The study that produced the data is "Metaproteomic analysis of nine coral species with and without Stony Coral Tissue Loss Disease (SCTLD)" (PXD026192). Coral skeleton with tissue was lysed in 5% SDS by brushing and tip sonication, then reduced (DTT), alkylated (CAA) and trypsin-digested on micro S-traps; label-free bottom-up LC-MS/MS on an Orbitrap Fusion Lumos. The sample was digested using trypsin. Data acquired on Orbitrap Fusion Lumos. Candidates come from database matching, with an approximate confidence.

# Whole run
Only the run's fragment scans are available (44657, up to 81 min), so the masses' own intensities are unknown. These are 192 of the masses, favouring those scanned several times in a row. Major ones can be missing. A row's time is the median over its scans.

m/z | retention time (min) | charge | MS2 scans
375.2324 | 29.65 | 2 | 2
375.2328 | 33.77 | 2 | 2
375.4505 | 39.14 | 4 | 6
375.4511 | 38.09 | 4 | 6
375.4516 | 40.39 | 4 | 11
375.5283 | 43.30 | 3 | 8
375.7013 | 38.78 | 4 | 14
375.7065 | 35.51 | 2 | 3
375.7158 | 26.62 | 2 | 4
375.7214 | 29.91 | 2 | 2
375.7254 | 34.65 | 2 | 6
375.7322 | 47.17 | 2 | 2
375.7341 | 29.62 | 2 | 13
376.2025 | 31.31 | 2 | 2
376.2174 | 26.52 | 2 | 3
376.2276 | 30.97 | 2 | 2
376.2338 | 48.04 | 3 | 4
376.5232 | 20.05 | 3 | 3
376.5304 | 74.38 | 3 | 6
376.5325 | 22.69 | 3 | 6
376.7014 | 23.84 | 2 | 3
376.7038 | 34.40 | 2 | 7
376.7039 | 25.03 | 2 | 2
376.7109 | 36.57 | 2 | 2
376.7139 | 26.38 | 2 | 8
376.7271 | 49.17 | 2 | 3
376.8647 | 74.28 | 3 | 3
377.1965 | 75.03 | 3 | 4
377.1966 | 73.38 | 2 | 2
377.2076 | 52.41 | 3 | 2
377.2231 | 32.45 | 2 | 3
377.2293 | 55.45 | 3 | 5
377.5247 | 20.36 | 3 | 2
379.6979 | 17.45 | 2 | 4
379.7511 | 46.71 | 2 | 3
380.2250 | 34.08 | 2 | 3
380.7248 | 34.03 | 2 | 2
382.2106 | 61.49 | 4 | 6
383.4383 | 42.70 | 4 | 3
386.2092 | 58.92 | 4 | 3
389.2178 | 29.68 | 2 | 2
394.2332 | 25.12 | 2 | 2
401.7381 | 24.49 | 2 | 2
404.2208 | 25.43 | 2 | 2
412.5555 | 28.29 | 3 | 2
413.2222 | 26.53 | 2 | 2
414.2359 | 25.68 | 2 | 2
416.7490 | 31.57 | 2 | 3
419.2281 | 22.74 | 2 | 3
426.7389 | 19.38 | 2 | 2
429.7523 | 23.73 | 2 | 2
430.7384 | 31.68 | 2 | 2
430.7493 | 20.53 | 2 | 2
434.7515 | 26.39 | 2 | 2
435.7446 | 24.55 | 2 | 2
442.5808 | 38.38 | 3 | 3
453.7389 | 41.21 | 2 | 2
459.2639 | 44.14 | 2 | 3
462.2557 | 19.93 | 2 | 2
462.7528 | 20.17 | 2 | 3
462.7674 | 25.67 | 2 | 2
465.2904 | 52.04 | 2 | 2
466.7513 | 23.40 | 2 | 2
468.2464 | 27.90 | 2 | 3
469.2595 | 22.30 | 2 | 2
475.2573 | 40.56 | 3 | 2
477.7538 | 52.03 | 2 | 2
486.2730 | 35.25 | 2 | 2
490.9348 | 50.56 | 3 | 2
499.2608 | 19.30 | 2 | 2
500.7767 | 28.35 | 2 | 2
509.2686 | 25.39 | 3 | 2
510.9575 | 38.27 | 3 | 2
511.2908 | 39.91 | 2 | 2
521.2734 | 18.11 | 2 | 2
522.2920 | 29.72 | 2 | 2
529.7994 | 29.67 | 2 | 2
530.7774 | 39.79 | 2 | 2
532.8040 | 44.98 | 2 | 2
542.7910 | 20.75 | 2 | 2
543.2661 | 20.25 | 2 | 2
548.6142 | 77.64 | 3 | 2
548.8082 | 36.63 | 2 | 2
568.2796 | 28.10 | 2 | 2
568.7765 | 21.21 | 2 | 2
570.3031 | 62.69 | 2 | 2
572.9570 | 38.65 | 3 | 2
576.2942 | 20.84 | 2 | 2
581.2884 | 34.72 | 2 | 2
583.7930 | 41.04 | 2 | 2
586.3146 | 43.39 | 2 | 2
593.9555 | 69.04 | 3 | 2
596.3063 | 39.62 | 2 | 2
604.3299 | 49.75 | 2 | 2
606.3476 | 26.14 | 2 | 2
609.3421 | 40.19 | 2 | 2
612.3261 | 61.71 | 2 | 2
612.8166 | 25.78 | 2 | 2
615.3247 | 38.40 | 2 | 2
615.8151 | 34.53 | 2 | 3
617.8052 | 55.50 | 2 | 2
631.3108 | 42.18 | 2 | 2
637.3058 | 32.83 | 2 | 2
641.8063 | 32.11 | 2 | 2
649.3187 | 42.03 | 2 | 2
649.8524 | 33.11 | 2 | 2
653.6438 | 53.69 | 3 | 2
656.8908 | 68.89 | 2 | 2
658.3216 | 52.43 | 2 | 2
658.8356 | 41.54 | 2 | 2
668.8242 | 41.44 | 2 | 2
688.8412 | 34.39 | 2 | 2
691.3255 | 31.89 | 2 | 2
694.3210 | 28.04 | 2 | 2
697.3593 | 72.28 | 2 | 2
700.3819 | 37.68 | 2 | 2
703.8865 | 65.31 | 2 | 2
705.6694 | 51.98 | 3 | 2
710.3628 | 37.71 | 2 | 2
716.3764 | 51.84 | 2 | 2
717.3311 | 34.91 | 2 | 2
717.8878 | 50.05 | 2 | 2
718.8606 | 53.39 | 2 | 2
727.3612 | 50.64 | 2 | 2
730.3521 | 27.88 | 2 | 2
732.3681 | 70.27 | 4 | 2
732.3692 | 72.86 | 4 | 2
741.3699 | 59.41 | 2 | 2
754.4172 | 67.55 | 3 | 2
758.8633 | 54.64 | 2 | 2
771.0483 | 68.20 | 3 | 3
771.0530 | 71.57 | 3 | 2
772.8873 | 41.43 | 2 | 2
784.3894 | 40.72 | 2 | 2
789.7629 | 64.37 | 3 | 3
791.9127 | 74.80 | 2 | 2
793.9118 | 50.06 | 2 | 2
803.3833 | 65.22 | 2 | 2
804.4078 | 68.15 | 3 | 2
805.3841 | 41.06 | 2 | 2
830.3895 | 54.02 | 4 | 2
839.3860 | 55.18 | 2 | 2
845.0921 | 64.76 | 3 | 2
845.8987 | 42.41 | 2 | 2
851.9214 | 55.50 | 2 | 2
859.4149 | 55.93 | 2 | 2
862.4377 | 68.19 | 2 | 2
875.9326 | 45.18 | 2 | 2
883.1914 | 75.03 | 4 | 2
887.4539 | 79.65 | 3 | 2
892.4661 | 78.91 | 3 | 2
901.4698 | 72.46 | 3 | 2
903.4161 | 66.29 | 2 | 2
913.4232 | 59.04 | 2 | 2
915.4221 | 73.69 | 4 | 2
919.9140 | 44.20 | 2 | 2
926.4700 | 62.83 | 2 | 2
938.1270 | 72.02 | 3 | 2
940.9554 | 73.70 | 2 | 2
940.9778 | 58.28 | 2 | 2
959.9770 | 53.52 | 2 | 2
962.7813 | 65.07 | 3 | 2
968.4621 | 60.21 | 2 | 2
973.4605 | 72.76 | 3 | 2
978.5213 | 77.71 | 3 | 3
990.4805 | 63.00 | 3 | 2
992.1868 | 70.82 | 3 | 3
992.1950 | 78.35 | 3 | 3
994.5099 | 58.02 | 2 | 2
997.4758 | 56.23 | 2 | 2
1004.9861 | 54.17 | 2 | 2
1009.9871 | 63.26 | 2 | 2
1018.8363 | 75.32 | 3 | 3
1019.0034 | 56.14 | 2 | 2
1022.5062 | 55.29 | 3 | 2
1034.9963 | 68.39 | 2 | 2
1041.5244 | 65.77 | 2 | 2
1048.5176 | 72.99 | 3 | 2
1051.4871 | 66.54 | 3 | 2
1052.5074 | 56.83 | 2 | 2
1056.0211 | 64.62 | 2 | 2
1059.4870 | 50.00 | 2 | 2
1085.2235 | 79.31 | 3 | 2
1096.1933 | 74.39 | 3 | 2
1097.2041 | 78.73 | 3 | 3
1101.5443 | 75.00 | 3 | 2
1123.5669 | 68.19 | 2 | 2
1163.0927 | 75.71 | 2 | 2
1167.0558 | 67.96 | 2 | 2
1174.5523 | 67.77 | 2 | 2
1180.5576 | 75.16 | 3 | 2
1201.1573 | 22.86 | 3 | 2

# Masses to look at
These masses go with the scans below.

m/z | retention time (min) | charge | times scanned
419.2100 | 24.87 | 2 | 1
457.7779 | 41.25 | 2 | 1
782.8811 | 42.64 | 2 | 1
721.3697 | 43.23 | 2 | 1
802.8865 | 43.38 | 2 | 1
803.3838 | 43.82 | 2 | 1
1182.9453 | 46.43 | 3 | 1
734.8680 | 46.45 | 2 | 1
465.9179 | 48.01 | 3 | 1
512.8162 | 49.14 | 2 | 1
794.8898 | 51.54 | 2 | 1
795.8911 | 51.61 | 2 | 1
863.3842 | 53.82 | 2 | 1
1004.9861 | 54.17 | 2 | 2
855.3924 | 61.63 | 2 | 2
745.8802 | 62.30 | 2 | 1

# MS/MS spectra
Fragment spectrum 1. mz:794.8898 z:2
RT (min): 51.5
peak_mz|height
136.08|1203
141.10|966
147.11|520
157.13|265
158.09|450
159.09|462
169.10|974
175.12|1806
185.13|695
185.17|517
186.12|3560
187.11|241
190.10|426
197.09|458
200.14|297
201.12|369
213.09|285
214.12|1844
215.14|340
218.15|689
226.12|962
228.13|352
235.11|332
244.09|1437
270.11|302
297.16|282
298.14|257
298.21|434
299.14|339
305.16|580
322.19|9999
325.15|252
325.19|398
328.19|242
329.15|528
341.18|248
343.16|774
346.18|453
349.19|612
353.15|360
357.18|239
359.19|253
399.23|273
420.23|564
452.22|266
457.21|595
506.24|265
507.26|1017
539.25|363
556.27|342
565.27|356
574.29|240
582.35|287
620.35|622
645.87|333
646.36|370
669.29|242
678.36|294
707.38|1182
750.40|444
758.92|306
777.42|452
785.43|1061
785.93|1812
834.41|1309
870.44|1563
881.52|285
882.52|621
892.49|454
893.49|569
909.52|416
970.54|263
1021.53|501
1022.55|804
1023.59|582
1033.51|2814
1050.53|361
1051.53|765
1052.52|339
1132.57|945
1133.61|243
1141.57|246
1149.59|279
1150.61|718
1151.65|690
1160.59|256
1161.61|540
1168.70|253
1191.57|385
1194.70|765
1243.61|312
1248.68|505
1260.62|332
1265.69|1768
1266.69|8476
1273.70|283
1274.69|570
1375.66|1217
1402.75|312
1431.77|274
Ion assignments: y1 147.11, y2 218.15, y3 349.19, y4 420.23, y5 507.26, y6 620.35, y7 707.38, y8 870.44, y9 1033.51, y10 1132.57, y12 1375.66, b2 214.12, b3 329.15, b4 457.21, b5 556.27, y2-H2O 200.14, y2-NH3 201.12, y11-NH3 1243.61, b2-NH3 197.09, b5-NH3 539.25, a2 186.12, internal VDQ 343.16, internal SISA 359.19, immonium Y 136.08
Suggested sequence: NVDQVYYSISAMAK
Posterior probability: 99%

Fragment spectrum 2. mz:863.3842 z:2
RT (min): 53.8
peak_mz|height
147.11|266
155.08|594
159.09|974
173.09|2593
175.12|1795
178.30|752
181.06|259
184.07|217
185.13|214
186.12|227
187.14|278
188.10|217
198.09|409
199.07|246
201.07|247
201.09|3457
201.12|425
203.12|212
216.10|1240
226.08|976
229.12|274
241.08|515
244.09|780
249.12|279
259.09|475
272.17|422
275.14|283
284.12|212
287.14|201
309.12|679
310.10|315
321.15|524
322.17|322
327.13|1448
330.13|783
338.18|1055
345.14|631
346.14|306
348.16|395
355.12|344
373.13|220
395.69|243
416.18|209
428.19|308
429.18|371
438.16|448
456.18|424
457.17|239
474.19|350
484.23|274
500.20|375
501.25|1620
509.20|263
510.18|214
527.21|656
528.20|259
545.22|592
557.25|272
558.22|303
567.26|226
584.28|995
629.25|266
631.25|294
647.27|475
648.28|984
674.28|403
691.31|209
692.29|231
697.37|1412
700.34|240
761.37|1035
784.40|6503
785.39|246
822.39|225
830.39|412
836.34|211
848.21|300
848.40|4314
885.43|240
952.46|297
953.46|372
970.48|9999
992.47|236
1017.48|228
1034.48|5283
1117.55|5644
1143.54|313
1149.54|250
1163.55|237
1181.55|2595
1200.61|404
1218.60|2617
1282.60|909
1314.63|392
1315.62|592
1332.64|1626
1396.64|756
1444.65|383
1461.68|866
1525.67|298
Ion assignments: y1 175.12, y2 338.18, y3 501.25, y4 648.28, y5 761.37, y6 848.40, y7 1034.48, y8 1181.55, y9 1282.60, y10 1396.64, y11 1525.67, b2 201.09, b3 330.13, b5 545.22, b6 692.29, y2-NH3 321.15, y4-CH4SO 584.28, y4-NH3 631.25, y5-CH4SO 697.37, y6-CH4SO 784.40, y6-H2O 830.39, y7-CH4SO 970.48, y8-CH4SO 1117.55, y9-CH4SO 1218.60, y10-CH4SO 1332.64, y11-CH4SO 1461.68, b5-H2O 527.21, b5-NH3 528.20, b6-H2O 674.28, a2 173.09, internal SLM(ox) 348.16, internal EEN-H2O 355.12, internal EEN 373.13, immonium W 159.09
Suggested sequence: AEENTFWSLM(ox)YYR
Posterior probability: 99%

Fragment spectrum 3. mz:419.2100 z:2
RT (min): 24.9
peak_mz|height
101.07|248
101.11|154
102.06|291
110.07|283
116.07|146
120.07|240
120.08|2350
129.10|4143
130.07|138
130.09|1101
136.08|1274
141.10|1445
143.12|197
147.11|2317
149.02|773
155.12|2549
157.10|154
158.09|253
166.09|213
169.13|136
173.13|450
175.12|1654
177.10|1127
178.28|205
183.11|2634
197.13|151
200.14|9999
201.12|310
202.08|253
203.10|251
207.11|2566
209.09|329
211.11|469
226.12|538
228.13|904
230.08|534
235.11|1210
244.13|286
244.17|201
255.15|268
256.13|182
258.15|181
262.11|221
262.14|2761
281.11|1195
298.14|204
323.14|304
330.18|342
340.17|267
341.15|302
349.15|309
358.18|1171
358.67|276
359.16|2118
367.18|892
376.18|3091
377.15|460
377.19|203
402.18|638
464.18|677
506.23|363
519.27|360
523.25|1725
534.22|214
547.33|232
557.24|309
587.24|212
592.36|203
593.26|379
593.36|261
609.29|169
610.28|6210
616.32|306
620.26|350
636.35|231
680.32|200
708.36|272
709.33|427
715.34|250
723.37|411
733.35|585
Ion assignments: y1 147.11, y2 262.14, y3 376.18, y4 523.25, y5 610.28, y6 723.37, b2 228.13, y1-H2O 129.10, y1-NH3 130.09, y2-H2O 244.13, y3-H2O 358.18, y3-NH3 359.16, y4-NH3 506.23, y5-NH3 593.26, b2-NH3 211.11, b3-NH3 298.14, a2 200.14, internal IS-CO 173.13, internal IS-H2O 183.11, internal IS 201.12, internal ND-CO 202.08, internal SF-CO 207.11, internal ND 230.08, internal SF 235.11, internal SFN 349.15, internal FND 377.15, internal SFND 464.18, immonium K 101.11, immonium F 120.08
Suggested sequence: NISFNDK
Posterior probability: 95%

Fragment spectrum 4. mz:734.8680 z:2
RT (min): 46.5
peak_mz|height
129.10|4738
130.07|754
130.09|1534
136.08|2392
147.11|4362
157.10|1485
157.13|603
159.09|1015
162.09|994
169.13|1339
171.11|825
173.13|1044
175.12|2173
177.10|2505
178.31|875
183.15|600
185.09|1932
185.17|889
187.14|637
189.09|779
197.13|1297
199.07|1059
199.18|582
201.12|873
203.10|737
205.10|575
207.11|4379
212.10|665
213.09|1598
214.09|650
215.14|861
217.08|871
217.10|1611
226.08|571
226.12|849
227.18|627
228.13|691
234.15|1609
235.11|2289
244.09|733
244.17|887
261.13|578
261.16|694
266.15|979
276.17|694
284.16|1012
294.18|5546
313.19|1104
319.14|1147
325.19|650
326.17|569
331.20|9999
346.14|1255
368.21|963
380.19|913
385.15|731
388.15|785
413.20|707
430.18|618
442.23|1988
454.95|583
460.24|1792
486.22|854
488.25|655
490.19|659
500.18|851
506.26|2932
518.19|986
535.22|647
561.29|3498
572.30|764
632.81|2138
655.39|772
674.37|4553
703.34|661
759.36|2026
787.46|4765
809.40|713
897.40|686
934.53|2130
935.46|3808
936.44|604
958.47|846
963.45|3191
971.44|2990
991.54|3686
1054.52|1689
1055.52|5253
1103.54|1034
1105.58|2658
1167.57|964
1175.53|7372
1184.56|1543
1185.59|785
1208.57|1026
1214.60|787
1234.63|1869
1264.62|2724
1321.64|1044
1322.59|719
Ion assignments: y1 147.11, y2 234.15, y3 331.20, y4 460.24, y5 561.29, y6 674.37, y7 787.46, y8 934.53, y9 991.54, y10 1105.58, y11 1234.63, b2 235.11, b5 535.22, y1-H2O 129.10, y1-NH3 130.09, y3-H2O 313.19, y4-H2O 442.23, b2-H2O 217.10, b3-H2O 346.14, b5-NH3 518.19, a2 207.11, internal NGF 319.14, internal SENG 388.15
Suggested sequence: FSENGFLLTEPSK
Posterior probability: 99%
Apparently also in the isolation window: GFPNRMPYPDFK, charge 2, m/z 734.86; its peaks: b2 205.10, y2 294.18, y4 506.26, b5 572.30, b6 703.34, b8 963.45, y9 1167.57, b10 1175.53, y10 1264.62, b11 1322.59

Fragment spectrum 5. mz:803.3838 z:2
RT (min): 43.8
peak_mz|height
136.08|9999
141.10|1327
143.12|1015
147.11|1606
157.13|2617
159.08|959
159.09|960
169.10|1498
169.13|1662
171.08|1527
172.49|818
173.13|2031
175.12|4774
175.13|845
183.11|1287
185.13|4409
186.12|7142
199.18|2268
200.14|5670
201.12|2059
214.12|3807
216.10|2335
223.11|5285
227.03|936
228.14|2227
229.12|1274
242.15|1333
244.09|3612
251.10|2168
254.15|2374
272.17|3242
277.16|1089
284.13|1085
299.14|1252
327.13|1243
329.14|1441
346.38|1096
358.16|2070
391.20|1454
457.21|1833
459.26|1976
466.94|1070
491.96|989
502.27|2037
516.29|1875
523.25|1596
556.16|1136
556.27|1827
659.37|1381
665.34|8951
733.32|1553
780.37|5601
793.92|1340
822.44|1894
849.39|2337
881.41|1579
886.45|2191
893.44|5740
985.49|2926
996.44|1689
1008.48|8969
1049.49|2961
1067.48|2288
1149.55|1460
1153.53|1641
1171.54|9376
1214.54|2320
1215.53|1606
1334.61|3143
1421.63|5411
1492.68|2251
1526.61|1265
Ion assignments: y1 147.11, y5 523.25, y8 886.45, y9 1049.49, b2 214.12, b3 329.14, b4 457.21, b5 556.27, y2-H2O 200.14, y2-NH3 201.12, y5-CH4SO 459.26, y7-CH4SO 659.37, y9-CH4SO 985.49, a2 186.12, immonium Y 136.08
Suggested sequence: NVDQVYYSISAM(ox)AK with an M+1 precursor
Posterior probability: 65%

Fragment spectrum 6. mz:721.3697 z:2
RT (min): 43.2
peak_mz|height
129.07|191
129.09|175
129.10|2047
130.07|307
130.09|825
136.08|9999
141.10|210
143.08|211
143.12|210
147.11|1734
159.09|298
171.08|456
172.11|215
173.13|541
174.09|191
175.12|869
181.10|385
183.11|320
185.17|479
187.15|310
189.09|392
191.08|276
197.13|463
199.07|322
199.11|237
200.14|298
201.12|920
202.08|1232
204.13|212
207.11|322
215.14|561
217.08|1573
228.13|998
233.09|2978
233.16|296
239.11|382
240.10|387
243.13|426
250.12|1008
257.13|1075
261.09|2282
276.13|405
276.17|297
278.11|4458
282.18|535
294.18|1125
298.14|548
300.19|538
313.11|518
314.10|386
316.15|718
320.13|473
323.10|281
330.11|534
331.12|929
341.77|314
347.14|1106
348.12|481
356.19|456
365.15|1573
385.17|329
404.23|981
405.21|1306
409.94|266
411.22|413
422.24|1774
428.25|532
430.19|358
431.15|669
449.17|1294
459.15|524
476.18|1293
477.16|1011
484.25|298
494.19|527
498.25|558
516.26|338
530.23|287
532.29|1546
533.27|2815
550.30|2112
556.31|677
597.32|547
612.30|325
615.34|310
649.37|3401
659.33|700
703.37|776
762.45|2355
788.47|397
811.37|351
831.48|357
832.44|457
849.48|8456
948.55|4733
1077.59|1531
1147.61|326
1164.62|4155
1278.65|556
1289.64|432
Ion assignments: y1 147.11, y2 294.18, y3 422.24, y4 550.30, y5 649.37, y6 762.45, y7 849.48, y8 948.55, y9 1077.59, y10 1164.62, b2 278.11, b3 365.15, b4 494.19, y1-H2O 129.10, y1-NH3 130.09, y2-H2O 276.17, y3-H2O 404.23, y3-NH3 405.21, y4-H2O 532.29, y4-NH3 533.27, y10-NH3 1147.61, b2-NH3 261.09, b3-H2O 347.14, b3-NH3 348.12, b4-H2O 476.18, b4-NH3 477.16, a2 250.12, internal SL-CO 173.13, internal NS-CO 174.09, internal SL-H2O 183.11, internal SE-CO 189.09, internal SE-H2O 199.07, internal VQ-CO 200.14, internal SL 201.12, internal NS 202.08, internal SE 217.08, internal VQ 228.13, internal QQ 257.13, internal QF 276.13, internal VSL-H2O 282.18, internal SEV-H2O 298.14, internal VSL 300.19, internal NSE-H2O 313.11, internal SEV 316.15, internal NSE 331.12, internal VQQ 356.19, internal SLVQ 428.25, internal NSEV 430.19, immonium Y 136.08
Suggested sequence: YNSEVSLVQQFK
Posterior probability: 99%

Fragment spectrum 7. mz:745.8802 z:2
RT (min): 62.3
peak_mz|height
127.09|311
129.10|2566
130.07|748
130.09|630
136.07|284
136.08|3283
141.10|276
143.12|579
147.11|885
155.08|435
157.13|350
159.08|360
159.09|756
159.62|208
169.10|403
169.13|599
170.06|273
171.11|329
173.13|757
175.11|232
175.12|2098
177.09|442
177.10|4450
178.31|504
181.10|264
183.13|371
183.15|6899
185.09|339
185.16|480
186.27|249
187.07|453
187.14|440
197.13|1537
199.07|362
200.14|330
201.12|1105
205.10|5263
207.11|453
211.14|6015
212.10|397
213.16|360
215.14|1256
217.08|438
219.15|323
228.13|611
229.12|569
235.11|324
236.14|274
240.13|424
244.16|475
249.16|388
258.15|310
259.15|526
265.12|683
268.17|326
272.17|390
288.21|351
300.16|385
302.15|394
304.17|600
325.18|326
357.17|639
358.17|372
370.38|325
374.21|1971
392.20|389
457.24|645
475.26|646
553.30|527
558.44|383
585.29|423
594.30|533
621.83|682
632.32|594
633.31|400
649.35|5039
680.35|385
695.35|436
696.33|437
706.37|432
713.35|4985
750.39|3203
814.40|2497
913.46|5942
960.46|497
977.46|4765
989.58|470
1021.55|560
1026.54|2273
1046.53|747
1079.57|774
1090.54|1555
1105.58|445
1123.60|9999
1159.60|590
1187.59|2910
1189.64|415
Ion assignments: y1 175.12, y5 713.35, y6 814.40, y7 977.46, y8 1090.54, y9 1187.59, y9 2+ 594.30, b2 205.10, b3 304.17, y5-CH4SO 649.35, y6-CH4SO 750.39, y7-CH4SO 913.46, y8-CH4SO 1026.54, y9-CH4SO 1123.60, y9-H2O 2+ 585.29, a2 177.10, internal PLY 374.21, internal PFF 392.20, immonium Y 136.08
Suggested sequence: GFVPLYTPFFM(ox)R
Posterior probability: 99%

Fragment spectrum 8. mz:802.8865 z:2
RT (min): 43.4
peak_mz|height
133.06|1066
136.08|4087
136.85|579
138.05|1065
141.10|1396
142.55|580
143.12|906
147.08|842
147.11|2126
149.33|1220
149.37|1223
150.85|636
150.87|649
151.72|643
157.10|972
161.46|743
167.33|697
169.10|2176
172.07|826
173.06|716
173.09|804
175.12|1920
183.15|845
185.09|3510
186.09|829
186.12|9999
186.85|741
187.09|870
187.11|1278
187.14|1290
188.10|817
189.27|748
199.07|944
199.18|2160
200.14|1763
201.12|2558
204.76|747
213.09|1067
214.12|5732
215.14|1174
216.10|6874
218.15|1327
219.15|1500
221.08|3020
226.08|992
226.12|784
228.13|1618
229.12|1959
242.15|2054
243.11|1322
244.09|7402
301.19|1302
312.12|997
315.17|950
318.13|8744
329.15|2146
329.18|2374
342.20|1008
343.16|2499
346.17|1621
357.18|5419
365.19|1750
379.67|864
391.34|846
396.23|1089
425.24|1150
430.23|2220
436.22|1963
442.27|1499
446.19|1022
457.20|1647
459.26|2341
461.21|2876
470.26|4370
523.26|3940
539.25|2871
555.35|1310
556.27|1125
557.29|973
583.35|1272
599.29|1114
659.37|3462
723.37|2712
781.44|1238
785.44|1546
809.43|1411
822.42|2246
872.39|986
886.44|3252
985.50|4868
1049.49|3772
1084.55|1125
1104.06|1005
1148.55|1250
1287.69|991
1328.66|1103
Against scan 1, this peptide measures about 15.99 Da heavier. Recurring here: scan 1's b2, b3, b4, b5, y1 and y2. Moved by the same mass: scan 1's y3 to 365.19, y4 to 436.22, y5 to 523.26, y7 to 723.37, y8 to 886.44.
Ion assignments: y1 147.11, y2 218.15, y3 365.19, y4 436.22, y5 523.26, y7 723.37, y8 886.44, y9 1049.49, y10 1148.55, b2 214.12, b3 329.15, b4 457.20, b5 556.27, y2-H2O 200.14, y2-NH3 201.12, y3-CH4SO 301.19, y5-CH4SO 459.26, y7-CH4SO 659.37, y9-CH4SO 985.50, b3-NH3 312.12, b5-NH3 539.25, a2 186.12, internal VDQ 343.16, immonium Y 136.08
Suggested sequence: NVDQVYYSISAM(ox)AK
Posterior probability: 99%

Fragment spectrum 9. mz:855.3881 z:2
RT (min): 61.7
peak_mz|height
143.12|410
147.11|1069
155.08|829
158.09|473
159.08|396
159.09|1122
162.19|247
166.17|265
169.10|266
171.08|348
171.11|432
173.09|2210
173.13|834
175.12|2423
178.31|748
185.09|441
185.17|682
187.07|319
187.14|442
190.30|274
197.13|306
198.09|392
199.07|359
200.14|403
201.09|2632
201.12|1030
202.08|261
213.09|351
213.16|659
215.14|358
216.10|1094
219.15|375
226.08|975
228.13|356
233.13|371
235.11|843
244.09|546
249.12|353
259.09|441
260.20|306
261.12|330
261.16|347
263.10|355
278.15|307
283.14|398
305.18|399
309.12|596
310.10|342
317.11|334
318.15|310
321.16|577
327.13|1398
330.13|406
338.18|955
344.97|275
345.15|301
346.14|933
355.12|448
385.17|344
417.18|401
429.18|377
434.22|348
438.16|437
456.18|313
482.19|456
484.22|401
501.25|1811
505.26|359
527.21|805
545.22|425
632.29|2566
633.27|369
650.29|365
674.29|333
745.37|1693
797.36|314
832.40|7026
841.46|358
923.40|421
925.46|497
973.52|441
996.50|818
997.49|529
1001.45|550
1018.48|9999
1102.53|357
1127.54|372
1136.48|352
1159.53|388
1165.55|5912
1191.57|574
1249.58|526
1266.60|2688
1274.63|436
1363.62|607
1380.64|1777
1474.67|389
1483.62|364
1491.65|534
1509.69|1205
Compared with scan 2, this peptide measures about 15.99 Da lighter. Recurring here: scan 2's b2, b3, b5, y1, y2 and y3. Shifted by that mass: that scan's y4 to 632.29, y5 to 745.37, y6 to 832.40, y7 to 1018.48, y8 to 1165.55.
Ion assignments: y1 175.12, y2 338.18, y3 501.25, y4 632.29, y5 745.37, y6 832.40, y7 1018.48, y8 1165.55, y9 1266.60, y10 1380.64, y11 1509.69, b2 201.09, b3 330.13, b5 545.22, y1-NH3 158.09, y2-NH3 321.16, y3-NH3 484.22, y7-NH3 1001.45, y9-NH3 1249.58, y10-NH3 1363.62, b5-H2O 527.21, a2 173.09, internal SL-CO 173.13, internal NT-H2O 198.09, internal SL 201.12, internal NT 216.10, internal EN-H2O 226.08, internal EN 244.09, internal TF 249.12, internal EE 259.09, internal YY 327.13, immonium W 159.09
Suggested sequence: AEENTFWSLMYYR
Posterior probability: 99%

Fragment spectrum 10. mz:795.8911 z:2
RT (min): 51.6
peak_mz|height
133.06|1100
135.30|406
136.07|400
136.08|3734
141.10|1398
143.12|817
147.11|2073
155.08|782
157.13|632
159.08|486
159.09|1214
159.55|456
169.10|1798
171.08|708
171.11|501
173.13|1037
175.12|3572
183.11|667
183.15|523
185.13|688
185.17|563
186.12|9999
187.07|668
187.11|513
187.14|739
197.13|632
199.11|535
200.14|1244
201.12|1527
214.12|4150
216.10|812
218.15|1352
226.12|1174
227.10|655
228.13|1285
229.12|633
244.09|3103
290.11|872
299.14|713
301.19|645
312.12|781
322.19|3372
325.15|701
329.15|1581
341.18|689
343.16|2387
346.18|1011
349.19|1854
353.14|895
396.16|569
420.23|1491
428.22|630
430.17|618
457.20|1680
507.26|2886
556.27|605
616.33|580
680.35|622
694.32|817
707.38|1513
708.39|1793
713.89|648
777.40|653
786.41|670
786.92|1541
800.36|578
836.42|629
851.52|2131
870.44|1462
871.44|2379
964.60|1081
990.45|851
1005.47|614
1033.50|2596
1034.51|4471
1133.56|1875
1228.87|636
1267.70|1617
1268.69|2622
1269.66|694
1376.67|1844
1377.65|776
Ion assignments: y1 147.11, y2 218.15, y3 349.19, y4 420.23, y5 507.26, y7 707.38, y8 870.44, y9 1033.50, b2 214.12, b3 329.15, b4 457.20, b5 556.27, y2-H2O 200.14, y2-NH3 201.12, b3-NH3 312.12, a2 186.12, internal SAM 290.11, internal VDQ 343.16, immonium Y 136.08, y7 isotope 708.39, y8 isotope 871.44, y9 isotope 1034.51
Suggested sequence: NVDQVYYSISAMAK with an M+2 precursor
Posterior probability: 99%

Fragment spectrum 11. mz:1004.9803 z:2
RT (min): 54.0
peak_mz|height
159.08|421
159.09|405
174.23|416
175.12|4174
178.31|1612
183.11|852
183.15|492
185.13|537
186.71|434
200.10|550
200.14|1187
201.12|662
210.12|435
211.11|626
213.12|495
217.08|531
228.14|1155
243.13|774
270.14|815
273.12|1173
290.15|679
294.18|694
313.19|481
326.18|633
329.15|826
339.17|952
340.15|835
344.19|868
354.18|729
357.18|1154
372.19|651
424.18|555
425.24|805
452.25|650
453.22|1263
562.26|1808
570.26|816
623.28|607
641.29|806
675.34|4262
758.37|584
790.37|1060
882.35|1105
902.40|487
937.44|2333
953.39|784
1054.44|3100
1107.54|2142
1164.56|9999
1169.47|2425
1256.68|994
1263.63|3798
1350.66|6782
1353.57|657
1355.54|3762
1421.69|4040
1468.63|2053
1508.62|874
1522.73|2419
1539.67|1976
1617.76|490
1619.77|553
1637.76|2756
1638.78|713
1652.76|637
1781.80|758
Ion assignments: no ion series assigned
Suggested sequence: no peptide assigned

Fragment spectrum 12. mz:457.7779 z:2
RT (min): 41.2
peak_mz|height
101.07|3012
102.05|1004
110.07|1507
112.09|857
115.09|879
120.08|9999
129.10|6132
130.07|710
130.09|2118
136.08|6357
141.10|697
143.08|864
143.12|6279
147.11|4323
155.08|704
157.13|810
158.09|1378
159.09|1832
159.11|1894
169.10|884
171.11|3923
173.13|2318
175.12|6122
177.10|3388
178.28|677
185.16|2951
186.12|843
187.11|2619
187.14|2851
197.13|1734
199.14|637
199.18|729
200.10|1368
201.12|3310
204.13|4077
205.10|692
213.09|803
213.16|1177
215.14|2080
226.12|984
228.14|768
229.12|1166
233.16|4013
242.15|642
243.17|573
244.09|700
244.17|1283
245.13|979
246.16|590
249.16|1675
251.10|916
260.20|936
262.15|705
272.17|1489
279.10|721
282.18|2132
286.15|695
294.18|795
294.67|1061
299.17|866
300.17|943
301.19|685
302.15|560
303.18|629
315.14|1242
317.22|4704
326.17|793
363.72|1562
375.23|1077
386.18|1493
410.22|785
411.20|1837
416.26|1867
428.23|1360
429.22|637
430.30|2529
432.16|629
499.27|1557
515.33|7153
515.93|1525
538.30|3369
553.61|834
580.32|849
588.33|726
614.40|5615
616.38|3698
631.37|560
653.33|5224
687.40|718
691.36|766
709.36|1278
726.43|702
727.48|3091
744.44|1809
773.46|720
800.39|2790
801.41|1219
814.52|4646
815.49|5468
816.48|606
Ion assignments: no ion series assigned
Suggested sequence: none found

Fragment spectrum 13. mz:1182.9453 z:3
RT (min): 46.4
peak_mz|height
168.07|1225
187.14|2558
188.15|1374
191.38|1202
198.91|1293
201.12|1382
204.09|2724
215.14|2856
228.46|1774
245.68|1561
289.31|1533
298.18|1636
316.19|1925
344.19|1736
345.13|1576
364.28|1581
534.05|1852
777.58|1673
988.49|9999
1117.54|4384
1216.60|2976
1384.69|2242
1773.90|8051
Ion assignments: no ion series assigned
Suggested sequence: unknown

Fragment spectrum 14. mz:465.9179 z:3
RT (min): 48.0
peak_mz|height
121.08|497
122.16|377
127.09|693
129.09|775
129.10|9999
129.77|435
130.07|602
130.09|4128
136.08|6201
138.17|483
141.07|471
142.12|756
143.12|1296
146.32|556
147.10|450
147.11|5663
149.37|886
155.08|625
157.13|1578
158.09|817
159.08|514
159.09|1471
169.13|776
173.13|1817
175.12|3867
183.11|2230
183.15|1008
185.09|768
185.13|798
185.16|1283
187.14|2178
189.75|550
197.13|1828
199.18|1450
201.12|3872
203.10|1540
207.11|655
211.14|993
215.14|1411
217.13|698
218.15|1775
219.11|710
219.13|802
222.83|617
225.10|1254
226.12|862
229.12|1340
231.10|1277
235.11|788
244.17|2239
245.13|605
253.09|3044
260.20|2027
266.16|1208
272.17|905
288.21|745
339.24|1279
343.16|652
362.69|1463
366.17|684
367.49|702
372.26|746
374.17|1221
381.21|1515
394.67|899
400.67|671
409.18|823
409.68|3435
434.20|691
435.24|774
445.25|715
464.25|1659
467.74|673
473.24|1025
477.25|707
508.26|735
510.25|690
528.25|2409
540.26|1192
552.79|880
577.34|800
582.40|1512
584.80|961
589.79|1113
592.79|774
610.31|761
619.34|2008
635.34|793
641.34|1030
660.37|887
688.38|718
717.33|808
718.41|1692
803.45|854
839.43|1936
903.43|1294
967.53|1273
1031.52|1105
Ion assignments: no ion series assigned
Suggested sequence: no confident match

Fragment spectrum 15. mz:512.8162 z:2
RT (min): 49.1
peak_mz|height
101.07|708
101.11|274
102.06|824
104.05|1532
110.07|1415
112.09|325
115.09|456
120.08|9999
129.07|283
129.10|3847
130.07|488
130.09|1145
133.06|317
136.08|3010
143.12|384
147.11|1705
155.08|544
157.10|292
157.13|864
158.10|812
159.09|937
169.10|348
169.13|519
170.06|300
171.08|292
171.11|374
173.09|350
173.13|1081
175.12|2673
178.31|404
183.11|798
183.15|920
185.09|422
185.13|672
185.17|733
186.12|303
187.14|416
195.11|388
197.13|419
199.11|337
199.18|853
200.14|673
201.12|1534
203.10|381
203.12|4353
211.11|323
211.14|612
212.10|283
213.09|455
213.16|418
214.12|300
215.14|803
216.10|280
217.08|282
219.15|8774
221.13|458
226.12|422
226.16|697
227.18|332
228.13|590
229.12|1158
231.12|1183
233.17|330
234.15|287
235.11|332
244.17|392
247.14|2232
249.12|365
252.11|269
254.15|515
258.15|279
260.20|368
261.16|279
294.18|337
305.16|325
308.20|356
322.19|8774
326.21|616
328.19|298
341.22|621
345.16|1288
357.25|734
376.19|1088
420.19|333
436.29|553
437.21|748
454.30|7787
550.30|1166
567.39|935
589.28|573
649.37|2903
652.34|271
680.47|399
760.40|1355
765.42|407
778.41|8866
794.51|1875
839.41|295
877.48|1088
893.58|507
Ion assignments: y1 147.11, y2 260.20, y3 357.25, y4 454.30, y5 567.39, y6 680.47, y7 794.51, y8 893.58, b2 231.12, b3 345.16, b7 765.42, y1-H2O 129.10, y1-NH3 130.09, y4-H2O 436.29, a2 203.12, internal LPP 308.20, internal NLL 341.22, immonium K 101.11, immonium M 104.05
Suggested sequence: MVNLLPPLK
Posterior probability: 99%

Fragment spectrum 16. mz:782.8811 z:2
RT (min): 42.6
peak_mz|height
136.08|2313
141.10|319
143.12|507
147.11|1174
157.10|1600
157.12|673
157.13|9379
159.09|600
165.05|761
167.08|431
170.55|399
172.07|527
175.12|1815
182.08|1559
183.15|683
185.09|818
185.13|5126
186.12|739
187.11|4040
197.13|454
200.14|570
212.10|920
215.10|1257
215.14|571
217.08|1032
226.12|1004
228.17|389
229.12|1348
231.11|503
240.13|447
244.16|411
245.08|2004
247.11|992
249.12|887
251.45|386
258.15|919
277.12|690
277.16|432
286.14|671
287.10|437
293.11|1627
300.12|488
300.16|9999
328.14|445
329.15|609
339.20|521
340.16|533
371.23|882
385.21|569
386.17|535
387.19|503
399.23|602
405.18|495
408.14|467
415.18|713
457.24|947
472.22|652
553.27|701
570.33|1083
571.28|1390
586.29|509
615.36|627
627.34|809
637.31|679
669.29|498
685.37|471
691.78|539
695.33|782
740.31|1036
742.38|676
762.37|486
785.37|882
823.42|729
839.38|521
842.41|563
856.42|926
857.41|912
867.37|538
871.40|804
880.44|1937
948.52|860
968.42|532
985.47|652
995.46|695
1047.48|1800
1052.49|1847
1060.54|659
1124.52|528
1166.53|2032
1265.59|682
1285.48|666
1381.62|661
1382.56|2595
Ion assignments: y1 182.08, y6 695.33, y7 823.42, y8 880.44, y9 995.46, y10 1052.49, y11 1166.53, y12 1265.59, b2 185.13, b3 300.16, b4 399.23, y2-H2O 293.11, y3-H2O 408.14, b6-NH3 553.27, a2 157.13, a4 371.23, internal NGD 287.10, internal DVN 329.15, internal VGLD 385.21, internal DVNG 386.17, internal GLDE 415.18, immonium Y 136.08
Suggested sequence: AIDVNGDGKVGLDEY
Posterior probability: 99%

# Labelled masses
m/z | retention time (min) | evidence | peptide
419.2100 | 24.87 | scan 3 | NISFNDK
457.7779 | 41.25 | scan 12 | unknown
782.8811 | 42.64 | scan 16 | AIDVNGDGKVGLDEY
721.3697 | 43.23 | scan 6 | YNSEVSLVQQFK
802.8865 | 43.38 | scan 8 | NVDQVYYSISAM(ox)AK
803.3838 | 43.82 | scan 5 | NVDQVYYSISAM(ox)AK with an M+1 precursor (uncertain)
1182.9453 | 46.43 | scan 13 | unknown
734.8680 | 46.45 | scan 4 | FSENGFLLTEPSK
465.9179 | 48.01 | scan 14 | unknown
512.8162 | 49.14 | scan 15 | MVNLLPPLK
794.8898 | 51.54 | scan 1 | NVDQVYYSISAMAK
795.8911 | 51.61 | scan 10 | NVDQVYYSISAMAK with an M+2 precursor
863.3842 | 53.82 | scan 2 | AEENTFWSLM(ox)YYR
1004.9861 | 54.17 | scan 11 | unknown
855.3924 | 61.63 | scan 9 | AEENTFWSLMYYR
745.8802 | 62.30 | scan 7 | GFVPLYTPFFM(ox)R